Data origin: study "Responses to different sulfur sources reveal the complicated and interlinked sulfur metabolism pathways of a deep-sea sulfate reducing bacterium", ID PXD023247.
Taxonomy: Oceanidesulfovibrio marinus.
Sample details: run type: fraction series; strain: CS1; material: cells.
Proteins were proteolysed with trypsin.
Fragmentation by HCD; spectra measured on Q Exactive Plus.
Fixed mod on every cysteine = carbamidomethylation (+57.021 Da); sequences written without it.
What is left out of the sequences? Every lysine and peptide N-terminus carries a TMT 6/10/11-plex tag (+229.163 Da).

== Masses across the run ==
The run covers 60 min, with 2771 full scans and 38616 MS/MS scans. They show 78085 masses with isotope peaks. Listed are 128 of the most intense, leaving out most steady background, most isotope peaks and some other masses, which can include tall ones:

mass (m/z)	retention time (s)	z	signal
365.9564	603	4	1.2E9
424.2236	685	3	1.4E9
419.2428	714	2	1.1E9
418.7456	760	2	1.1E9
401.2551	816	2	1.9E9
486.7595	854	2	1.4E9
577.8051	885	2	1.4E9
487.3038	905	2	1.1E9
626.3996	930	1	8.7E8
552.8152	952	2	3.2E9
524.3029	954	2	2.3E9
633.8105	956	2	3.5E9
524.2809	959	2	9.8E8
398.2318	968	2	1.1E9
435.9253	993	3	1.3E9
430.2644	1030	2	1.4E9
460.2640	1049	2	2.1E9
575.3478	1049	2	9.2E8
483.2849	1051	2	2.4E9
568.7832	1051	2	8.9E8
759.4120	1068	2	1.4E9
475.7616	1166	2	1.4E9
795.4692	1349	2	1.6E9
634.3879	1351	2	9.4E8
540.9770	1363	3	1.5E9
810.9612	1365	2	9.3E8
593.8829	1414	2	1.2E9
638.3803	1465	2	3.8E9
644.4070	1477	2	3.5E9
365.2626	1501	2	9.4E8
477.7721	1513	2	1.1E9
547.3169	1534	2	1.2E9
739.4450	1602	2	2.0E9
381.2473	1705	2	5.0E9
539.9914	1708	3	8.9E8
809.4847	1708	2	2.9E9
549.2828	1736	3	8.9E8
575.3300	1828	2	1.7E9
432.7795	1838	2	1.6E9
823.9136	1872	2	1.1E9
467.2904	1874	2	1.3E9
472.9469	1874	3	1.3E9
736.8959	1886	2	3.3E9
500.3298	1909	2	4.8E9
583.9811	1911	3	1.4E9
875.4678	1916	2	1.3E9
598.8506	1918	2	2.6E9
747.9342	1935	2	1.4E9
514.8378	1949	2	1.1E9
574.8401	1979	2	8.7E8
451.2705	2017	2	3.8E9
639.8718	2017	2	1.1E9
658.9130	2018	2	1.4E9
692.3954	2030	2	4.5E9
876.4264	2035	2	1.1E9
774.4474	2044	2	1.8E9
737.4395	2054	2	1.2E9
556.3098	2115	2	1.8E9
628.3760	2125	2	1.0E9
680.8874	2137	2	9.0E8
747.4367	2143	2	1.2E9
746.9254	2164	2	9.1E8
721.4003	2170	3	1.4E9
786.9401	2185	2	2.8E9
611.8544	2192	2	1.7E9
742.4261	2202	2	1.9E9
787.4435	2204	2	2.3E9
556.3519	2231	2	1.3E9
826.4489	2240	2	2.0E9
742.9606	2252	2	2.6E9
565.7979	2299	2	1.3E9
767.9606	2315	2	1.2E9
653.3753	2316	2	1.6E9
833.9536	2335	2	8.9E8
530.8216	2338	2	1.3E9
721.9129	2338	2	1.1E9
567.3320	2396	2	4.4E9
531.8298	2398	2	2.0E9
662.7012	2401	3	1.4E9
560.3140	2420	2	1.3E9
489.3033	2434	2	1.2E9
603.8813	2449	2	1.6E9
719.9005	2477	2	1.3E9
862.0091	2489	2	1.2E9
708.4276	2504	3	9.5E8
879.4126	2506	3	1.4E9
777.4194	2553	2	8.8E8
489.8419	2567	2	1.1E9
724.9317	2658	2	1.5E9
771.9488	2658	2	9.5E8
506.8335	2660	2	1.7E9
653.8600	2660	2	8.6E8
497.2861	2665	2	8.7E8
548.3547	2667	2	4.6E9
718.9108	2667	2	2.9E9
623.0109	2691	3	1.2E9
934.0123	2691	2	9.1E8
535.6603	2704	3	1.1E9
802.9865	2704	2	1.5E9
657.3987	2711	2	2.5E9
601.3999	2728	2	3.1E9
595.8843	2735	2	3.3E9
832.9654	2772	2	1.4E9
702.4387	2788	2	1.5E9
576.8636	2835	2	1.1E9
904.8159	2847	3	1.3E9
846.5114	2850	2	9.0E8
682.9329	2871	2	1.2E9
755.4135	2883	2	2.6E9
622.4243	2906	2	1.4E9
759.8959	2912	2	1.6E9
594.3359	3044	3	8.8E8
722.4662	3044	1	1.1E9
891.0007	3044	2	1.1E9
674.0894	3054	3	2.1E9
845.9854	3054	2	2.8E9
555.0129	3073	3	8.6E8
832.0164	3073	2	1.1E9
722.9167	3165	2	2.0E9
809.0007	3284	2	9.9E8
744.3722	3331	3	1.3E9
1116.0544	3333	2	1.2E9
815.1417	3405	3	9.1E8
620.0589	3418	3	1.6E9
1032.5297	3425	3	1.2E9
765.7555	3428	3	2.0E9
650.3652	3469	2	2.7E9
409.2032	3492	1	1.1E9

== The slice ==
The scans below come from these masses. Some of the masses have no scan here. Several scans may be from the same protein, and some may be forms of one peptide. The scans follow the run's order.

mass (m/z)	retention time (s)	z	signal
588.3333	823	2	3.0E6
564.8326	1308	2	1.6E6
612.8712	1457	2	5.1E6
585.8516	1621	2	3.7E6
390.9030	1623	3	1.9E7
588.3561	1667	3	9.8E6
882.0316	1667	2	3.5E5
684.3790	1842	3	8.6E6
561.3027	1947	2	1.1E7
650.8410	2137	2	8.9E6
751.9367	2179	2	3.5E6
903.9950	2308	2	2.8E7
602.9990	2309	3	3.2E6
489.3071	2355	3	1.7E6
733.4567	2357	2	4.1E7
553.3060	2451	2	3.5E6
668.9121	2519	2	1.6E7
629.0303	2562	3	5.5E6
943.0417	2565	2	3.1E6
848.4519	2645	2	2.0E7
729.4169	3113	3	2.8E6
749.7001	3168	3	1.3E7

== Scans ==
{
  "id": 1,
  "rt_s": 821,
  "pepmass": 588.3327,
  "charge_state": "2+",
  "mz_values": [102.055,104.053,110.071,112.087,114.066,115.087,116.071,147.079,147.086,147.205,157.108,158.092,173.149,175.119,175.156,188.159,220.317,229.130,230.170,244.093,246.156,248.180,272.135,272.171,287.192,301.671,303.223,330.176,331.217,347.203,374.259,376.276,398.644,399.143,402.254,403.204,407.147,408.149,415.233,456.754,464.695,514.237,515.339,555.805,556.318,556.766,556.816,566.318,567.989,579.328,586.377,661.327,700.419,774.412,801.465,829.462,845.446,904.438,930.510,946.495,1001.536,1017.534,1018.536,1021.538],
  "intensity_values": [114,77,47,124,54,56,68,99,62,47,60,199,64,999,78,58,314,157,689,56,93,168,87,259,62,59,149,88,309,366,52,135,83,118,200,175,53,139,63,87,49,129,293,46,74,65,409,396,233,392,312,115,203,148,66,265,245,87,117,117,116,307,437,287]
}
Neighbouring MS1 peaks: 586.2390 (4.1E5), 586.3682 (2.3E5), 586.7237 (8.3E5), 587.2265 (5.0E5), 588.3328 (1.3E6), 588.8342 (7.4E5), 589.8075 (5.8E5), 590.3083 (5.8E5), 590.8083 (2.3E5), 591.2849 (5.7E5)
Peak assignments: 175.12 [y1]; 246.16 [y2]; 347.20 [y3]; 661.33 [y6]; 774.41 [y7]; 845.45 [y8]; 331.22 [b1]; 402.25 [b2]; 515.34 [b3]; 586.38 [b4]; 700.42 [b5]; 829.46 [b6]; 930.51 [b7]; 157.11 [y1-H2O]; 158.09 [y1-NH3]; 229.13 [y2-NH3]; 330.18 [y3-NH3]; 303.22 [a1]; 374.26 [a2]; 801.47 [a6]; 579.33 [parent-H2O^2]; 244.09 [internal NE]; 102.06 [immonium E]; 112.09 [immonium R-NH3]; 230.17 [intact tag]
Sequences that fit:
- TALANETAR | 99%
From: Uncharacterized protein (E8L03_08180, A0ABX6NFA3)

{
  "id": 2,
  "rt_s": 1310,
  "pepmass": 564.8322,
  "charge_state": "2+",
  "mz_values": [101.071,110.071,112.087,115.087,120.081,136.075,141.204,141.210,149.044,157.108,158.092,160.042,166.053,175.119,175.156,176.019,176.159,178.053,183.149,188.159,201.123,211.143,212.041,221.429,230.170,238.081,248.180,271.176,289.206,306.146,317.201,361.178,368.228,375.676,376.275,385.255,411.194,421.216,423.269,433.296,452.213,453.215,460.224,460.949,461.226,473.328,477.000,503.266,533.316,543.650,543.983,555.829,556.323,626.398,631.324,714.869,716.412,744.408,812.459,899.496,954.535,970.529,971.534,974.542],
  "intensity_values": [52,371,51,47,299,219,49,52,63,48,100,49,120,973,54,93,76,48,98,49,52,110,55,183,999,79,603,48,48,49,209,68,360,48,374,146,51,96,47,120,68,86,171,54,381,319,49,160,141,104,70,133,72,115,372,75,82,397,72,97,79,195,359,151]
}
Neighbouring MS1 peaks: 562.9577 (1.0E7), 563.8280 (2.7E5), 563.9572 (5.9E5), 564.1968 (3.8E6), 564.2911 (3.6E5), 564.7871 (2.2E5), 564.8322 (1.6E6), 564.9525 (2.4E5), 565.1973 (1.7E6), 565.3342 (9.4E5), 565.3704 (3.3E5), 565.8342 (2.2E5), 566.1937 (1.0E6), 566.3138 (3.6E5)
Peak assignments: 175.12 [y1]; 385.26 [y3]; 626.40 [y5]; 812.46 [y7]; 317.20 [b1]; 503.27 [b3]; 631.32 [b4]; 744.41 [b5]; 954.54 [b7]; 157.11 [y1-H2O]; 158.09 [y1-NH3]; 271.18 [y2-NH3]; 368.23 [y3-NH3]; 289.21 [a1]; 716.41 [a5]; 555.83 [parent-H2O^2]; 556.32 [parent-NH3^2]; 101.07 [immonium Q]; 112.09 [immonium R-NH3]; 230.17 [intact tag]
Sequences that fit:
- SGEQIPLR | 95%
From: AcrB/AcrD/AcrF family protein (E8L03_18590, A0ABX6NJI0)

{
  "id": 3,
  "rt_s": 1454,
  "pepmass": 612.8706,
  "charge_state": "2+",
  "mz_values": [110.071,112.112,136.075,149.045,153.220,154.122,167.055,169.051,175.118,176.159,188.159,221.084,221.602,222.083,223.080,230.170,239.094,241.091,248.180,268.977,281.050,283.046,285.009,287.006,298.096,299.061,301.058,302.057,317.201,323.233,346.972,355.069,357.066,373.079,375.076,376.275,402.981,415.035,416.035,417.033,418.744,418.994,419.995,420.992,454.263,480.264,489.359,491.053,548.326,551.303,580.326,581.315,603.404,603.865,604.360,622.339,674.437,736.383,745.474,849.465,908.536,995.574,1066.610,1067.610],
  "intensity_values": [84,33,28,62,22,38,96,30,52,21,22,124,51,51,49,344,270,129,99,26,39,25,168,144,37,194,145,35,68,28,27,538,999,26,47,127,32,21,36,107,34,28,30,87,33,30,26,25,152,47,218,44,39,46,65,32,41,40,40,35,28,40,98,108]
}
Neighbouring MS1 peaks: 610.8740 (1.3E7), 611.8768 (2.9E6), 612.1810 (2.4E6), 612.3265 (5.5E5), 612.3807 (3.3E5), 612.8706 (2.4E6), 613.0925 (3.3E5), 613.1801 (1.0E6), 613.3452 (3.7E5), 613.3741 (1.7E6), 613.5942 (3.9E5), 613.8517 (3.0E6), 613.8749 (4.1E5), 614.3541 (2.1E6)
Peak assignments: 376.28 [y1]; 489.36 [y2]; 603.40 [y3]; 674.44 [y4]; 745.47 [y5]; 908.54 [y6]; 317.20 [b1]; 480.26 [b2]; 551.30 [b3]; 622.34 [b4]; 736.38 [b5]; 849.47 [b6]; 603.87 [parent-H2O^2]; 604.36 [parent-NH3^2]; 136.08 [immonium Y]; 230.17 [intact tag]
Sequences that fit:
- SYAANLK | 90%
From: CoA transferase (DQK91_08025, A0A6P1ZKA2)

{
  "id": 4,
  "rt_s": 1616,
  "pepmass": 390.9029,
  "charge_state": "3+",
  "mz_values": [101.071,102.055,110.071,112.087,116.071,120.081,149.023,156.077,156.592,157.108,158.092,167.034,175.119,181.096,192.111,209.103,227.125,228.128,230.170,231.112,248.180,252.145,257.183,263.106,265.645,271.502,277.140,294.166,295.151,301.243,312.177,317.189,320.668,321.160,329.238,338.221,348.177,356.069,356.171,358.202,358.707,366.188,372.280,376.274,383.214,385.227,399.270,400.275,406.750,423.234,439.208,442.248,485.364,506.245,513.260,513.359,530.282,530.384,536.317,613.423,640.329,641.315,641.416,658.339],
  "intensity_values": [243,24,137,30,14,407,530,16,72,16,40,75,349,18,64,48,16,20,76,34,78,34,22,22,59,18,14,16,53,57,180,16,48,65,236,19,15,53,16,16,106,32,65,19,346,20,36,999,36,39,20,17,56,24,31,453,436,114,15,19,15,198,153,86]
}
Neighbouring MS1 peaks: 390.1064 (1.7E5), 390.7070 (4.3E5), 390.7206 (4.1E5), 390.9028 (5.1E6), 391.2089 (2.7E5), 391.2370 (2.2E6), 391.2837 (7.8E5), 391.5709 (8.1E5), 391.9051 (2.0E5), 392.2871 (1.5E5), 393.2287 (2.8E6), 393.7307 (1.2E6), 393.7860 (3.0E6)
Peak assignments: 175.12 [y1]; 312.18 [y2]; 156.59 [y2^2]; 383.21 [y3]; 192.11 [y3^2]; 530.28 [y4]; 265.65 [y4^2]; 658.34 [y5]; 329.24 [b1]; 400.28 [b2]; 513.36 [b3]; 641.42 [b4]; 157.11 [y1-H2O]; 158.09 [y1-NH3]; 294.17 [y2-H2O]; 295.15 [y2-NH3]; 366.19 [y3-NH3]; 513.26 [y4-NH3]; 641.32 [y5-NH3]; 321.16 [y5-NH3^2]; 301.24 [a1]; 372.28 [a2]; 485.36 [a3]; 613.42 [a4]; 385.23 [parent-NH3^3]; 209.10 [internal AH]; 356.17 [internal FAH]; 101.07 [immonium Q]; 110.07 [immonium H]; 112.09 [immonium R-NH3]; 120.08 [immonium F]; 230.17 [intact tag]
Sequences that fit:
- VALQFAHR | 99%
From: ABC transporter ATP-binding protein (DQK91_13675, A0A6P1ZGS9)

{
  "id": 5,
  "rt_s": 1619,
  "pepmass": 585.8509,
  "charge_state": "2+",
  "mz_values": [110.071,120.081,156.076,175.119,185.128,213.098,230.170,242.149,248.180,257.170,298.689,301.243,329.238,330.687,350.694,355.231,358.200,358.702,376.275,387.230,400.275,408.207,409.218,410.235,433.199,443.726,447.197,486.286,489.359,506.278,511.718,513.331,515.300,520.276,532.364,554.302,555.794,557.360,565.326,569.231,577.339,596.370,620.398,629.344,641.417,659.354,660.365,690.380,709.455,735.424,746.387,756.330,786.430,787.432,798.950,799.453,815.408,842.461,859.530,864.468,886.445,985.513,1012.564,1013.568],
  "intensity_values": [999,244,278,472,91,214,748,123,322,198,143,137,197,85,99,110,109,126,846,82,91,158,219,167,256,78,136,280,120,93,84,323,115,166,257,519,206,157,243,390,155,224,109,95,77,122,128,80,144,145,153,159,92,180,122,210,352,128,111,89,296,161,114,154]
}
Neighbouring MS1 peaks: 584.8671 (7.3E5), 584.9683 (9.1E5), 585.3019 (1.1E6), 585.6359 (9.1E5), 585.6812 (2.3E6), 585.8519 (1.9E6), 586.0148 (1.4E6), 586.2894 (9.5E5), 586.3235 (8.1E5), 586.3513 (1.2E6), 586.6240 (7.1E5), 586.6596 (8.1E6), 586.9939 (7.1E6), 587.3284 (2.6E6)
Same neutral mass as scan 4, in a different charge state and at about the same time. Recurring here: that scan's b1, b2, b4 and y1.
Peak assignments: 175.12 [y1]; 842.46 [y7]; 329.24 [b1]; 400.28 [b2]; 641.42 [b4]; 859.53 [b6]; 301.24 [a1]; 577.34 [parent-NH3^2]; 110.07 [immonium H]; 120.08 [immonium F]; 230.17 [intact tag]
Sequences that fit:
- VALQFAHR | 98%
From: ABC transporter ATP-binding protein (DQK91_13675, A0A6P1ZGS9)

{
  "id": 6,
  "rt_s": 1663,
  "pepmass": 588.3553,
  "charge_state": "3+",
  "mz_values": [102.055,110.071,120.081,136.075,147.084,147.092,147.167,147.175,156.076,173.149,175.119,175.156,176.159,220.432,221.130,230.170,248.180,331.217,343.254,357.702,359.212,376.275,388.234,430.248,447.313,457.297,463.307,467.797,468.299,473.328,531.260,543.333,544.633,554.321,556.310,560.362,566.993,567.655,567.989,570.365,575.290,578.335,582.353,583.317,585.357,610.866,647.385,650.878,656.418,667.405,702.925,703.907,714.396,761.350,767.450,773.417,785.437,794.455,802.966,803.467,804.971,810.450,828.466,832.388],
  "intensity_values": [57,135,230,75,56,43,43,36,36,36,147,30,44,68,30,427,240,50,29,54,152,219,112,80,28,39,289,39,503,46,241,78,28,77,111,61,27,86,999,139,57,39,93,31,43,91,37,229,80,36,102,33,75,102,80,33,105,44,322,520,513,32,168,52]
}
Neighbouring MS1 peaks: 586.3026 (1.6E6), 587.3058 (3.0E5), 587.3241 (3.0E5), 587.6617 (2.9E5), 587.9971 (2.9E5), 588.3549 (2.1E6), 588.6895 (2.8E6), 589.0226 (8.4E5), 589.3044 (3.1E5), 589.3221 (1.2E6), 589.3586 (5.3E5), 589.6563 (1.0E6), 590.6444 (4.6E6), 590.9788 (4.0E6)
Peak assignments: 376.28 [y1]; 463.31 [y2]; 578.34 [y3]; 468.30 [y4^2]; 554.32 [y6^2]; 610.87 [y7^2]; 667.41 [y8^2]; 702.93 [y9^2]; 359.21 [b1]; 430.25 [b2]; 543.33 [b3]; 656.42 [b4]; 828.47 [b6]; 650.88 [b8^2]; 810.45 [b6-H2O]; 331.22 [a1]; 582.35 [parent-H2O^3]; 102.06 [immonium E]; 230.17 [intact tag]
Sequences that fit:
- EALLGDKDSK | 99%
From: PaaI family thioesterase (E8L03_13265, A0ABX6NHW2)

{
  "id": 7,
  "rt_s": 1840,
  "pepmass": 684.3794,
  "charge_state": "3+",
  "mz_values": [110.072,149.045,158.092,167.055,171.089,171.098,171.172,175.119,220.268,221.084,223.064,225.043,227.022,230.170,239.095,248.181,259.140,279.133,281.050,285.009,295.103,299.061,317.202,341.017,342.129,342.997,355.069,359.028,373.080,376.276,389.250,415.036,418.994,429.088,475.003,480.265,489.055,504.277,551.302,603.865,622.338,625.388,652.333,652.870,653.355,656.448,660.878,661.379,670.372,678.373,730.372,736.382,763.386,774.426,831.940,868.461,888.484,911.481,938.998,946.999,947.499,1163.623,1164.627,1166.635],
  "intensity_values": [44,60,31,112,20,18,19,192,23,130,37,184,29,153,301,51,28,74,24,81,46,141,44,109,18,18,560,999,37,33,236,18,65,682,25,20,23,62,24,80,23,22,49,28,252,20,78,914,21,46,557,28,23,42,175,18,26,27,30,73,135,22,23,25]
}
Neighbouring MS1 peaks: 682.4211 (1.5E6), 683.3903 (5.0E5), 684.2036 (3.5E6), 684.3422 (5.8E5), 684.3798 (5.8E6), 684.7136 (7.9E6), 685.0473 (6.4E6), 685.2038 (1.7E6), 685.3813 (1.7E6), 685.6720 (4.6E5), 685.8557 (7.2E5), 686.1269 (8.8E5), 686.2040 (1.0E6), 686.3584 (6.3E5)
Relative to scan 3, the neutral mass is about 826.39 Da heavier. Shared peaks include scan 3's b1, b2, b3, b4 and b5.
Peak assignments: 175.12 [y1]; 389.25 [y3]; 504.28 [y4]; 730.37 [y6]; 317.20 [b1]; 480.27 [b2]; 551.30 [b3]; 622.34 [b4]; 736.38 [b5]; 603.87 [b7^2]; 661.38 [b8^2]; 774.43 [b10^2]; 831.94 [b11^2]; 888.48 [b12^2]; 939.00 [b13^2]; 158.09 [y1-NH3]; 259.14 [y2-NH3]; 652.87 [b8-NH3^2]; 678.37 [parent-H2O^3]; 342.13 [internal DPE]; 230.17 [intact tag]
Sequences that fit:
- SYAANLKDPEDLTR | 99%
From: CoA transferase (DQK91_08025, A0A6P1ZKA2)

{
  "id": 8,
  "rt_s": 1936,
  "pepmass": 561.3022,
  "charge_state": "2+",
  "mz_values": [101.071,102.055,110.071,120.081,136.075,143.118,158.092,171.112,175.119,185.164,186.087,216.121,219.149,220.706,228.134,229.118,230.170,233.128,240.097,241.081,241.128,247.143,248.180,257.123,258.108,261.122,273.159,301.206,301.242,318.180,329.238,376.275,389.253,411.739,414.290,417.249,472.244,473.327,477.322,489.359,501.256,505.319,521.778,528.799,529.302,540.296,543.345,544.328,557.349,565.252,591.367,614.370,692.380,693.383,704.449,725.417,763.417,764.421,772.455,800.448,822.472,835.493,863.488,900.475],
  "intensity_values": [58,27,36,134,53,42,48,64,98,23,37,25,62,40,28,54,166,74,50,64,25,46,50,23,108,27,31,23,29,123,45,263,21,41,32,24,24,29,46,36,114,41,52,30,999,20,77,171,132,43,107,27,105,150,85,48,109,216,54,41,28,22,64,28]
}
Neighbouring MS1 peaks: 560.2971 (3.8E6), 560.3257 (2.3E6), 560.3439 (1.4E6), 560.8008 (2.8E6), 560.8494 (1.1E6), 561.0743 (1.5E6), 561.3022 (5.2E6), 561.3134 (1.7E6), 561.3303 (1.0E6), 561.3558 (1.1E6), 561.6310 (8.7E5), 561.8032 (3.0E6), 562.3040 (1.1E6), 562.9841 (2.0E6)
Peak assignments: 175.12 [y1]; 565.25 [y4]; 329.24 [b1]; 557.35 [b3]; 614.37 [b4]; 800.45 [b5]; 158.09 [y1-NH3]; 501.26 [y4-CH4SO]; 301.24 [a1]; 772.46 [a5]; 529.30 [parent-CH4SO^2]; 230.17 [intact tag]
Sequences that fit:
- VLDGWM(ox)R | 90%
From: ABC transporter substrate-binding protein (DQK91_02325, A0A6P1ZQC5)

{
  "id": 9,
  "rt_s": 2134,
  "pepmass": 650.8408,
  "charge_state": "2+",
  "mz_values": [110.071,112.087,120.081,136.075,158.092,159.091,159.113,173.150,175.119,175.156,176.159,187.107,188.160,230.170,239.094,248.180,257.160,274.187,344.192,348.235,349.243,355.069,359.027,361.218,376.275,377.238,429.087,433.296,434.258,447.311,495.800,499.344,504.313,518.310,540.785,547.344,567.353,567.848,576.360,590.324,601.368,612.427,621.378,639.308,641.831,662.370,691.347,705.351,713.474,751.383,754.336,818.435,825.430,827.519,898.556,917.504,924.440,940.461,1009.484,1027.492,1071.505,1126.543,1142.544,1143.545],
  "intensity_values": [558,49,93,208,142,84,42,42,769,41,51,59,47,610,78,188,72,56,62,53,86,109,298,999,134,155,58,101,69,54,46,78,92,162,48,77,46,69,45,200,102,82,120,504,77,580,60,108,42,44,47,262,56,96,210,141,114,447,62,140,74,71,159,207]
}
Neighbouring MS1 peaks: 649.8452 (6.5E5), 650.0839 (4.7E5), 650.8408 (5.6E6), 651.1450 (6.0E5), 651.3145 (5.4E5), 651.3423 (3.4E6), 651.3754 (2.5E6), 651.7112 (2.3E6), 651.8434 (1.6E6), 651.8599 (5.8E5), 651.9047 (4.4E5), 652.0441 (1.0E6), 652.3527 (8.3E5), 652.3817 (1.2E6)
Peak assignments: 175.12 [y1]; 274.19 [y2]; 361.22 [y3]; 639.31 [y5]; 754.34 [y6]; 924.44 [y8]; 377.24 [b1]; 434.26 [b2]; 547.34 [b3]; 662.37 [b4]; 825.43 [b5]; 940.46 [b6]; 1027.49 [b7]; 158.09 [y1-NH3]; 257.16 [y2-NH3]; 344.19 [y3-NH3]; 1009.48 [b7-H2O]; 349.24 [a1]; 641.83 [parent-H2O^2]; 159.11 [internal SV-CO]; 187.11 [internal SV]; 112.09 [immonium R-NH3]; 120.08 [immonium F]; 136.08 [immonium Y]; 230.17 [intact tag]
Sequences that fit:
- FGLDYDSVR | 99%
From: CoA transferase (DQK91_08025, A0A6P1ZKA2)

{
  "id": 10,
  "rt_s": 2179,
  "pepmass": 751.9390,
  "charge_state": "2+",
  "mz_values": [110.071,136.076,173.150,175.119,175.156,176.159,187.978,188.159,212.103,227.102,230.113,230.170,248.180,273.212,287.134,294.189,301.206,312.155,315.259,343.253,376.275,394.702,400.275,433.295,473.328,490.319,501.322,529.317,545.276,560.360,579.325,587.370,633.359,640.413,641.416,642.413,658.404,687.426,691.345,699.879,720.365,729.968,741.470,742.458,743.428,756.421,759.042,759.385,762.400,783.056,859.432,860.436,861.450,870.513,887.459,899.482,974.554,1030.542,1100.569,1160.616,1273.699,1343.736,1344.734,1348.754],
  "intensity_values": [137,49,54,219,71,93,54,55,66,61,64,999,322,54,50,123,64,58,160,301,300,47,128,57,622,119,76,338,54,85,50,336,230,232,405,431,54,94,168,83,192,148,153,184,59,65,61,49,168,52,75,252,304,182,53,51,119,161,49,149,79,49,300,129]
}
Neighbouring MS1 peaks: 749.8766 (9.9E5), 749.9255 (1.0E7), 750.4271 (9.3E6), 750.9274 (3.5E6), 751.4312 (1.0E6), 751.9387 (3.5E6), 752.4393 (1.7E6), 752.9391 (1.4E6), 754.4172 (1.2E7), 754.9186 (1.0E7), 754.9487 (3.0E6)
Peak assignments: 376.28 [y1]; 473.33 [y2]; 633.36 [y3]; 762.40 [y4]; 974.55 [y6]; 1160.62 [y8]; 343.25 [b1]; 400.28 [b2]; 529.32 [b3]; 741.47 [b5]; 870.51 [b6]; 1030.54 [b7]; 315.26 [a1]; 501.32 [a3]; 743.43 [parent-NH3^2]; 230.17 [intact tag]
Sequences that fit:
- LGEIVECPK | 99%
From: CoA transferase (DQK91_08025, A0A6P1ZKA2)

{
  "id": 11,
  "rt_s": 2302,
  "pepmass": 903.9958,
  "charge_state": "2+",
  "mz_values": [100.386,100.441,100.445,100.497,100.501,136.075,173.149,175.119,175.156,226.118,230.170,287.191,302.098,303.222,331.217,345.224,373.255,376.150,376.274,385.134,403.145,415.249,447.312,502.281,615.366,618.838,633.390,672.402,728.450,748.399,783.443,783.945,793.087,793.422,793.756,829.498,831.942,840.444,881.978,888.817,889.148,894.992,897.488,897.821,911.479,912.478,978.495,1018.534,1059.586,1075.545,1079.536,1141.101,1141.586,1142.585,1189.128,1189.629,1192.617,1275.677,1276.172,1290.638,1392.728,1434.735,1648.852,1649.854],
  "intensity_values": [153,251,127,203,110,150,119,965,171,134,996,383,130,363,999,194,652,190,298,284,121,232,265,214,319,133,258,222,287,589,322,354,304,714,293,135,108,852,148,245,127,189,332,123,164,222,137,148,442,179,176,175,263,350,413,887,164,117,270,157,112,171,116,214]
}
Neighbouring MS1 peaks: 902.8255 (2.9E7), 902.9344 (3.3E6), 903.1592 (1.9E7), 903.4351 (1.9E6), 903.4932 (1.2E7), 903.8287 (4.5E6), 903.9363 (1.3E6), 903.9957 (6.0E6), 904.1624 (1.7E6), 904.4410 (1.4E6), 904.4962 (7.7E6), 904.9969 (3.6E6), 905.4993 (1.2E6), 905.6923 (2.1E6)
Peak assignments: 175.12 [y1]; 373.26 [y3]; 748.40 [y6]; 978.50 [y8]; 1079.54 [y9]; 1192.62 [y10]; 1392.73 [y12]; 287.19 [b1]; 415.25 [b2]; 502.28 [b3]; 615.37 [b4]; 728.45 [b5]; 829.50 [b6]; 1059.59 [b8]; 1434.74 [b11]; 894.99 [parent-H2O^2]; 376.15 [internal PYD]; 136.08 [immonium Y]; 230.17 [intact tag]
Sequences that fit:
- GQSILTTEPYDVVR | 99%
From: ABC transporter ATP-binding protein (DQK91_13675, A0A6P1ZGS9)

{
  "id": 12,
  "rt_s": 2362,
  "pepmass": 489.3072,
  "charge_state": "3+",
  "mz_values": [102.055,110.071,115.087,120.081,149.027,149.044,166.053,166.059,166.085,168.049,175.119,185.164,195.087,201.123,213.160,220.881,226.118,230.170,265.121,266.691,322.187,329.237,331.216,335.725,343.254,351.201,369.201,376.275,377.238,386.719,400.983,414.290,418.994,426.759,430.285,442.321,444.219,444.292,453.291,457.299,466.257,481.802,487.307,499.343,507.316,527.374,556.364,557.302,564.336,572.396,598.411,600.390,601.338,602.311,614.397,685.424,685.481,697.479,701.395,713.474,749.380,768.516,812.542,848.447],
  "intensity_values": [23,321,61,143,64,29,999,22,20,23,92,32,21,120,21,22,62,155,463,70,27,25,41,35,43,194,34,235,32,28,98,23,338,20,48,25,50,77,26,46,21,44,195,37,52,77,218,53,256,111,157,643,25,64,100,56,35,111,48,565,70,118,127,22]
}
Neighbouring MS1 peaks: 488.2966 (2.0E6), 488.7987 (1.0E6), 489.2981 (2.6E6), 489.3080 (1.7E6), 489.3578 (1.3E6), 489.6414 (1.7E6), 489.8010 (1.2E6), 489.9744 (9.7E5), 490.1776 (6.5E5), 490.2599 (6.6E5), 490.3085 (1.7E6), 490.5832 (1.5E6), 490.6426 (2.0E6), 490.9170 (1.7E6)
Peak assignments: 175.12 [y1]; 444.29 [y4]; 614.40 [y6]; 329.24 [b1]; 442.32 [b2]; 499.34 [b3]; 556.36 [b4]; 230.17 [intact tag]
Sequences that fit:
- VLGGPQAGIIVGR | 90%
From: L-seryl-tRNA(Sec) selenium transferase (selA, A0ABX6NFL0)

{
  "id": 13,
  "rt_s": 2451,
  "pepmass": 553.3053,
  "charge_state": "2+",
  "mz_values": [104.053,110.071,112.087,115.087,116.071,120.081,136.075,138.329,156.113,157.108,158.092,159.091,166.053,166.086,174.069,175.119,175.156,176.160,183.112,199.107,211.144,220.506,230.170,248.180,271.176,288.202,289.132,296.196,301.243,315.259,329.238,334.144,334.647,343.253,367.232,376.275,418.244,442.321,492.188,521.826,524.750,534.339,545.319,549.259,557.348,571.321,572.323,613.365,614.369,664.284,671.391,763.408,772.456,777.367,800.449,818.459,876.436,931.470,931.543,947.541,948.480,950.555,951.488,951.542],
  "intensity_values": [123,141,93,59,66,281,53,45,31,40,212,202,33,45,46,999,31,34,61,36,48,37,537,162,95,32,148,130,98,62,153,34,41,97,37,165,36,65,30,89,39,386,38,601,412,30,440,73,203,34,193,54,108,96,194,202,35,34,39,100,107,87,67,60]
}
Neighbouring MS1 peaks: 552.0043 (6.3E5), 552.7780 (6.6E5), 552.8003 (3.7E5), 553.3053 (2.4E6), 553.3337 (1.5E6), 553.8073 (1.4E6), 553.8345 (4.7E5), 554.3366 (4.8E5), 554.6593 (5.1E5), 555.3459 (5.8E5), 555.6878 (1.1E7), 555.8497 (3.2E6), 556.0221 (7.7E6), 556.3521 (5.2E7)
Against scan 8, this peptide measures about 15.99 Da lighter. Shared peaks include that scan's b1, b3, b4, b5 and y1. Shifted by that mass: that scan's y4 to 549.26.
Peak assignments: 175.12 [y1]; 549.26 [y4]; 664.28 [y5]; 777.37 [y6]; 329.24 [b1]; 442.32 [b2]; 557.35 [b3]; 614.37 [b4]; 800.45 [b5]; 157.11 [y1-H2O]; 158.09 [y1-NH3]; 289.13 [y2-NH3]; 301.24 [a1]; 772.46 [a5]; 104.05 [immonium M]; 112.09 [immonium R-NH3]; 159.09 [immonium W]; 230.17 [intact tag]
Sequences that fit:
- VLDGWMR | 99%
From: ABC transporter substrate-binding protein (DQK91_02325, A0A6P1ZQC5)
Likely also present: LNDVFLR (2+), giving 288.20 [y2]; 534.34 [y4]; 572.32 [b3]; 671.39 [b4]; 763.41 [y6]; 818.46 [b5]; 931.54 [b6]

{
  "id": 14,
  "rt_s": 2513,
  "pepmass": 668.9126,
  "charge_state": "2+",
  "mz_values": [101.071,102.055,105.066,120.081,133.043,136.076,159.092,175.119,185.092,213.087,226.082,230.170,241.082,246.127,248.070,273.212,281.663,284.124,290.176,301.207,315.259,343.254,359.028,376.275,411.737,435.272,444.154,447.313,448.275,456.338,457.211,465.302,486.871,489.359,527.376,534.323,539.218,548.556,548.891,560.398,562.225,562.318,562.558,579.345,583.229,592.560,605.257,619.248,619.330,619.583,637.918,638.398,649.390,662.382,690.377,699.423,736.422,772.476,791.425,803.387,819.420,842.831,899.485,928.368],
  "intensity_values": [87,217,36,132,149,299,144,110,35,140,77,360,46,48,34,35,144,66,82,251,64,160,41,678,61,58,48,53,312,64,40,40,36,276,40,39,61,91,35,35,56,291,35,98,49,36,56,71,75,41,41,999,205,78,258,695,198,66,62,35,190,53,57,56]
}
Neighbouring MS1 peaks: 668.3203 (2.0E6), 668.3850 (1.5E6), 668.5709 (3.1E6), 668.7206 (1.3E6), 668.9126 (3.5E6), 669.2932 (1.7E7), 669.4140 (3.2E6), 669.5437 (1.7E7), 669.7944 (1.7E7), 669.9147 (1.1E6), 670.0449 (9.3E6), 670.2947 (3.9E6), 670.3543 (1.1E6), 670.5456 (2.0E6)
Peak assignments: 175.12 [y1]; 638.40 [y6]; 343.25 [b1]; 456.34 [b2]; 527.38 [b3]; 699.42 [b5]; 315.26 [a1]; 230.17 [intact tag]
Sequences that fit:
- LLAGDPPLVGR | 95%
From: L-seryl-tRNA(Sec) selenium transferase (selA, A0ABX6NFL0)

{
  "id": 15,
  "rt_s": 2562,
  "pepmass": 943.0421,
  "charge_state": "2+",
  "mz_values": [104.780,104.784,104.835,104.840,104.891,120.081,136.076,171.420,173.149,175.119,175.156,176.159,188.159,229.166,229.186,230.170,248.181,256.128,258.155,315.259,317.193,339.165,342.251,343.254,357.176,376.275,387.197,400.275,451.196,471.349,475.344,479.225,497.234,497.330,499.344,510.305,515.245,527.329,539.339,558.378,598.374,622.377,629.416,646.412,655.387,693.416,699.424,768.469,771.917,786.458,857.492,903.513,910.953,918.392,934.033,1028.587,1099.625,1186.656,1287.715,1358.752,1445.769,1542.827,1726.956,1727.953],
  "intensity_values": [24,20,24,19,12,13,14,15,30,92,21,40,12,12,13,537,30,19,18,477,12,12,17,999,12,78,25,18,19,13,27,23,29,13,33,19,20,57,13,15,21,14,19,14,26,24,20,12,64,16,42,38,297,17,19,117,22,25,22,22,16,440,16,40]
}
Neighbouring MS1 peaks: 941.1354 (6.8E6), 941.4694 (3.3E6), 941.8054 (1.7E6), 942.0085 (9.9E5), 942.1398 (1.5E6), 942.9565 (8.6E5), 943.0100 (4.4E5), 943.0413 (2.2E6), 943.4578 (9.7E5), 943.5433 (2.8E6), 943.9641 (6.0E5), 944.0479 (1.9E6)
Peak assignments: 175.12 [y1]; 317.19 [y3]; 527.33 [y5]; 655.39 [y6]; 768.47 [y7]; 1028.59 [y9]; 1099.63 [y10]; 1186.66 [y11]; 1287.72 [y12]; 1445.77 [y14]; 1542.83 [y15]; 771.92 [y15^2]; 343.25 [b1]; 497.33 [b3]; 598.37 [b4]; 699.42 [b5]; 786.46 [b6]; 857.49 [b7]; 1358.75 [b11]; 510.31 [y5-NH3]; 315.26 [a1]; 934.03 [parent-H2O^2]; 256.13 [internal PGT]; 357.18 [internal PGTT]; 515.25 [internal PGTTSA]; 136.08 [immonium Y]; 230.17 [intact tag]
Sequences that fit:
- IPGTTSAPYLQPIAAR | 99%
From: AcrB/AcrD/AcrF family protein (E8L03_18590, A0ABX6NJI0)

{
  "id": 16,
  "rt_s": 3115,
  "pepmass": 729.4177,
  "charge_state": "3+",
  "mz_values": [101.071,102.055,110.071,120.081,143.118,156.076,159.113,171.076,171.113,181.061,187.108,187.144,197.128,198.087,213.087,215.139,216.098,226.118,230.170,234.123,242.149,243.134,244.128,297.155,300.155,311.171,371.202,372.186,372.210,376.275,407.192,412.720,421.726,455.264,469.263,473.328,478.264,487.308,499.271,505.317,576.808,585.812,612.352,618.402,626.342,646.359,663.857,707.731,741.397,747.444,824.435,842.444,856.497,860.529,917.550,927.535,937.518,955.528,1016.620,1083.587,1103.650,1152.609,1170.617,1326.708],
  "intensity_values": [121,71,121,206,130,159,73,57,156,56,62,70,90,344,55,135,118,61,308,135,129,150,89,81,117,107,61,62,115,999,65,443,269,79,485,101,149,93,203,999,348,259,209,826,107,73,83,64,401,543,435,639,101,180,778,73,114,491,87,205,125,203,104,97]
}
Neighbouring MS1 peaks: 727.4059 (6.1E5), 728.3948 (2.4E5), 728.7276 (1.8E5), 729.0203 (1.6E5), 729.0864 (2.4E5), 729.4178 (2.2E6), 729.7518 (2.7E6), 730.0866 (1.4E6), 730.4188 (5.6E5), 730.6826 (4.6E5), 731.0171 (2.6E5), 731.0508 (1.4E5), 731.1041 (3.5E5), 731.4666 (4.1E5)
Peak assignments: 376.28 [y1]; 505.32 [y2]; 618.40 [y3]; 747.44 [y4]; 860.53 [y5]; 917.55 [y6]; 1016.62 [y7]; 1103.65 [y8]; 499.27 [b3]; 612.35 [b4]; 741.40 [b5]; 842.44 [b6]; 955.53 [b7]; 1083.59 [b8]; 1170.62 [b9]; 1326.71 [b11]; 487.31 [y2-H2O]; 824.44 [b6-H2O]; 937.52 [b7-H2O]; 1152.61 [b9-H2O]; 927.54 [a7]; 143.12 [internal GL-CO]; 159.11 [internal SV-CO]; 171.11 [internal GL]; 187.11 [internal SV]; 187.14 [internal TI-CO]; 197.13 [internal TI-H2O]; 198.09 [internal QS-H2O]; 213.09 [internal PD]; 215.14 [internal TI]; 216.10 [internal QS]; 226.12 [internal SVG-H2O]; 242.15 [internal IQ]; 243.13 [internal LE]; 244.13 [internal SVG]; 300.16 [internal GLE]; 372.19 [internal QSVG]; 101.07 [immonium Q]; 102.06 [immonium E]; 230.17 [intact tag]
Sequences that fit:
- GPDLETIQSVGLELEK | 99%
From: AcrB/AcrD/AcrF family protein (E8L03_18590, A0ABX6NJI0)

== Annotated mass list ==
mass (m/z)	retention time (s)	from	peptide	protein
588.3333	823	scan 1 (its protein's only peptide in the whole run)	TALANETAR	Uncharacterized protein (A0ABX6NFA3) (rests on one peptide)
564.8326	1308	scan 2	SGEQIPLR	AcrB/AcrD/AcrF family protein (A0ABX6NJI0)
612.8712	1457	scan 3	SYAANLK	CoA transferase (A0A6P1ZKA2)
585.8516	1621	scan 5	VALQFAHR	ABC transporter ATP-binding protein (A0A6P1ZGS9)
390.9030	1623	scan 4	VALQFAHR	ABC transporter ATP-binding protein (A0A6P1ZGS9)
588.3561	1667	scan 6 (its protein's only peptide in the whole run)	EALLGDKDSK	PaaI family thioesterase (A0ABX6NHW2) (rests on one peptide)
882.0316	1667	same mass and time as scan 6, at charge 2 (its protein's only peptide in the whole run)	EALLGDKDSK	PaaI family thioesterase (A0ABX6NHW2) (rests on one peptide)
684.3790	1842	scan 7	SYAANLKDPEDLTR	CoA transferase (A0A6P1ZKA2)
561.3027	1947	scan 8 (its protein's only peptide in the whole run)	VLDGWM(ox)R	ABC transporter substrate-binding protein (A0A6P1ZQC5) (rests on one peptide)
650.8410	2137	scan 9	FGLDYDSVR	CoA transferase (A0A6P1ZKA2)
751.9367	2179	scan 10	LGEIVECPK	CoA transferase (A0A6P1ZKA2)
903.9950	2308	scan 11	GQSILTTEPYDVVR	ABC transporter ATP-binding protein (A0A6P1ZGS9)
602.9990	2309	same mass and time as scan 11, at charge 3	GQSILTTEPYDVVR	ABC transporter ATP-binding protein (A0A6P1ZGS9)
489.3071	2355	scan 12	VLGGPQAGIIVGR	selA
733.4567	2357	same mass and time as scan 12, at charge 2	VLGGPQAGIIVGR	selA
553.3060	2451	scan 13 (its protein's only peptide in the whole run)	VLDGWMR	ABC transporter substrate-binding protein (A0A6P1ZQC5) (rests on one peptide)
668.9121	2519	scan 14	LLAGDPPLVGR	selA
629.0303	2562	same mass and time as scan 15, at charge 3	IPGTTSAPYLQPIAAR	AcrB/AcrD/AcrF family protein (A0ABX6NJI0)
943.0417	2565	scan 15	IPGTTSAPYLQPIAAR	AcrB/AcrD/AcrF family protein (A0ABX6NJI0)
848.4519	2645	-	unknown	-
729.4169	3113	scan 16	GPDLETIQSVGLELEK	AcrB/AcrD/AcrF family protein (A0ABX6NJI0)
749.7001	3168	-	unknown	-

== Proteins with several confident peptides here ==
- Scans 2, 15 and 16: 3 peptides of AcrB/AcrD/AcrF family protein (E8L03_18590, A0ABX6NJI0). These scans cover residues 879-894, 912-927 and 1019-1026 of its 1302 residues.
- Scans 3, 7, 9 and 10: 4 peptides of CoA transferase (DQK91_08025, A0A6P1ZKA2). These scans cover residues 72-85, 108-116 and 262-270 of its 383 residues.
- Scans 4, 5 and 11: 2 peptides of ABC transporter ATP-binding protein (DQK91_13675, A0A6P1ZGS9). These scans cover residues 68-81 and 204-211 of its 242 residues.
- Scans 12 and 14: 2 peptides of L-seryl-tRNA(Sec) selenium transferase (selA, A0ABX6NFL0). These scans cover residues 297-309 and 427-437 of its 470 residues.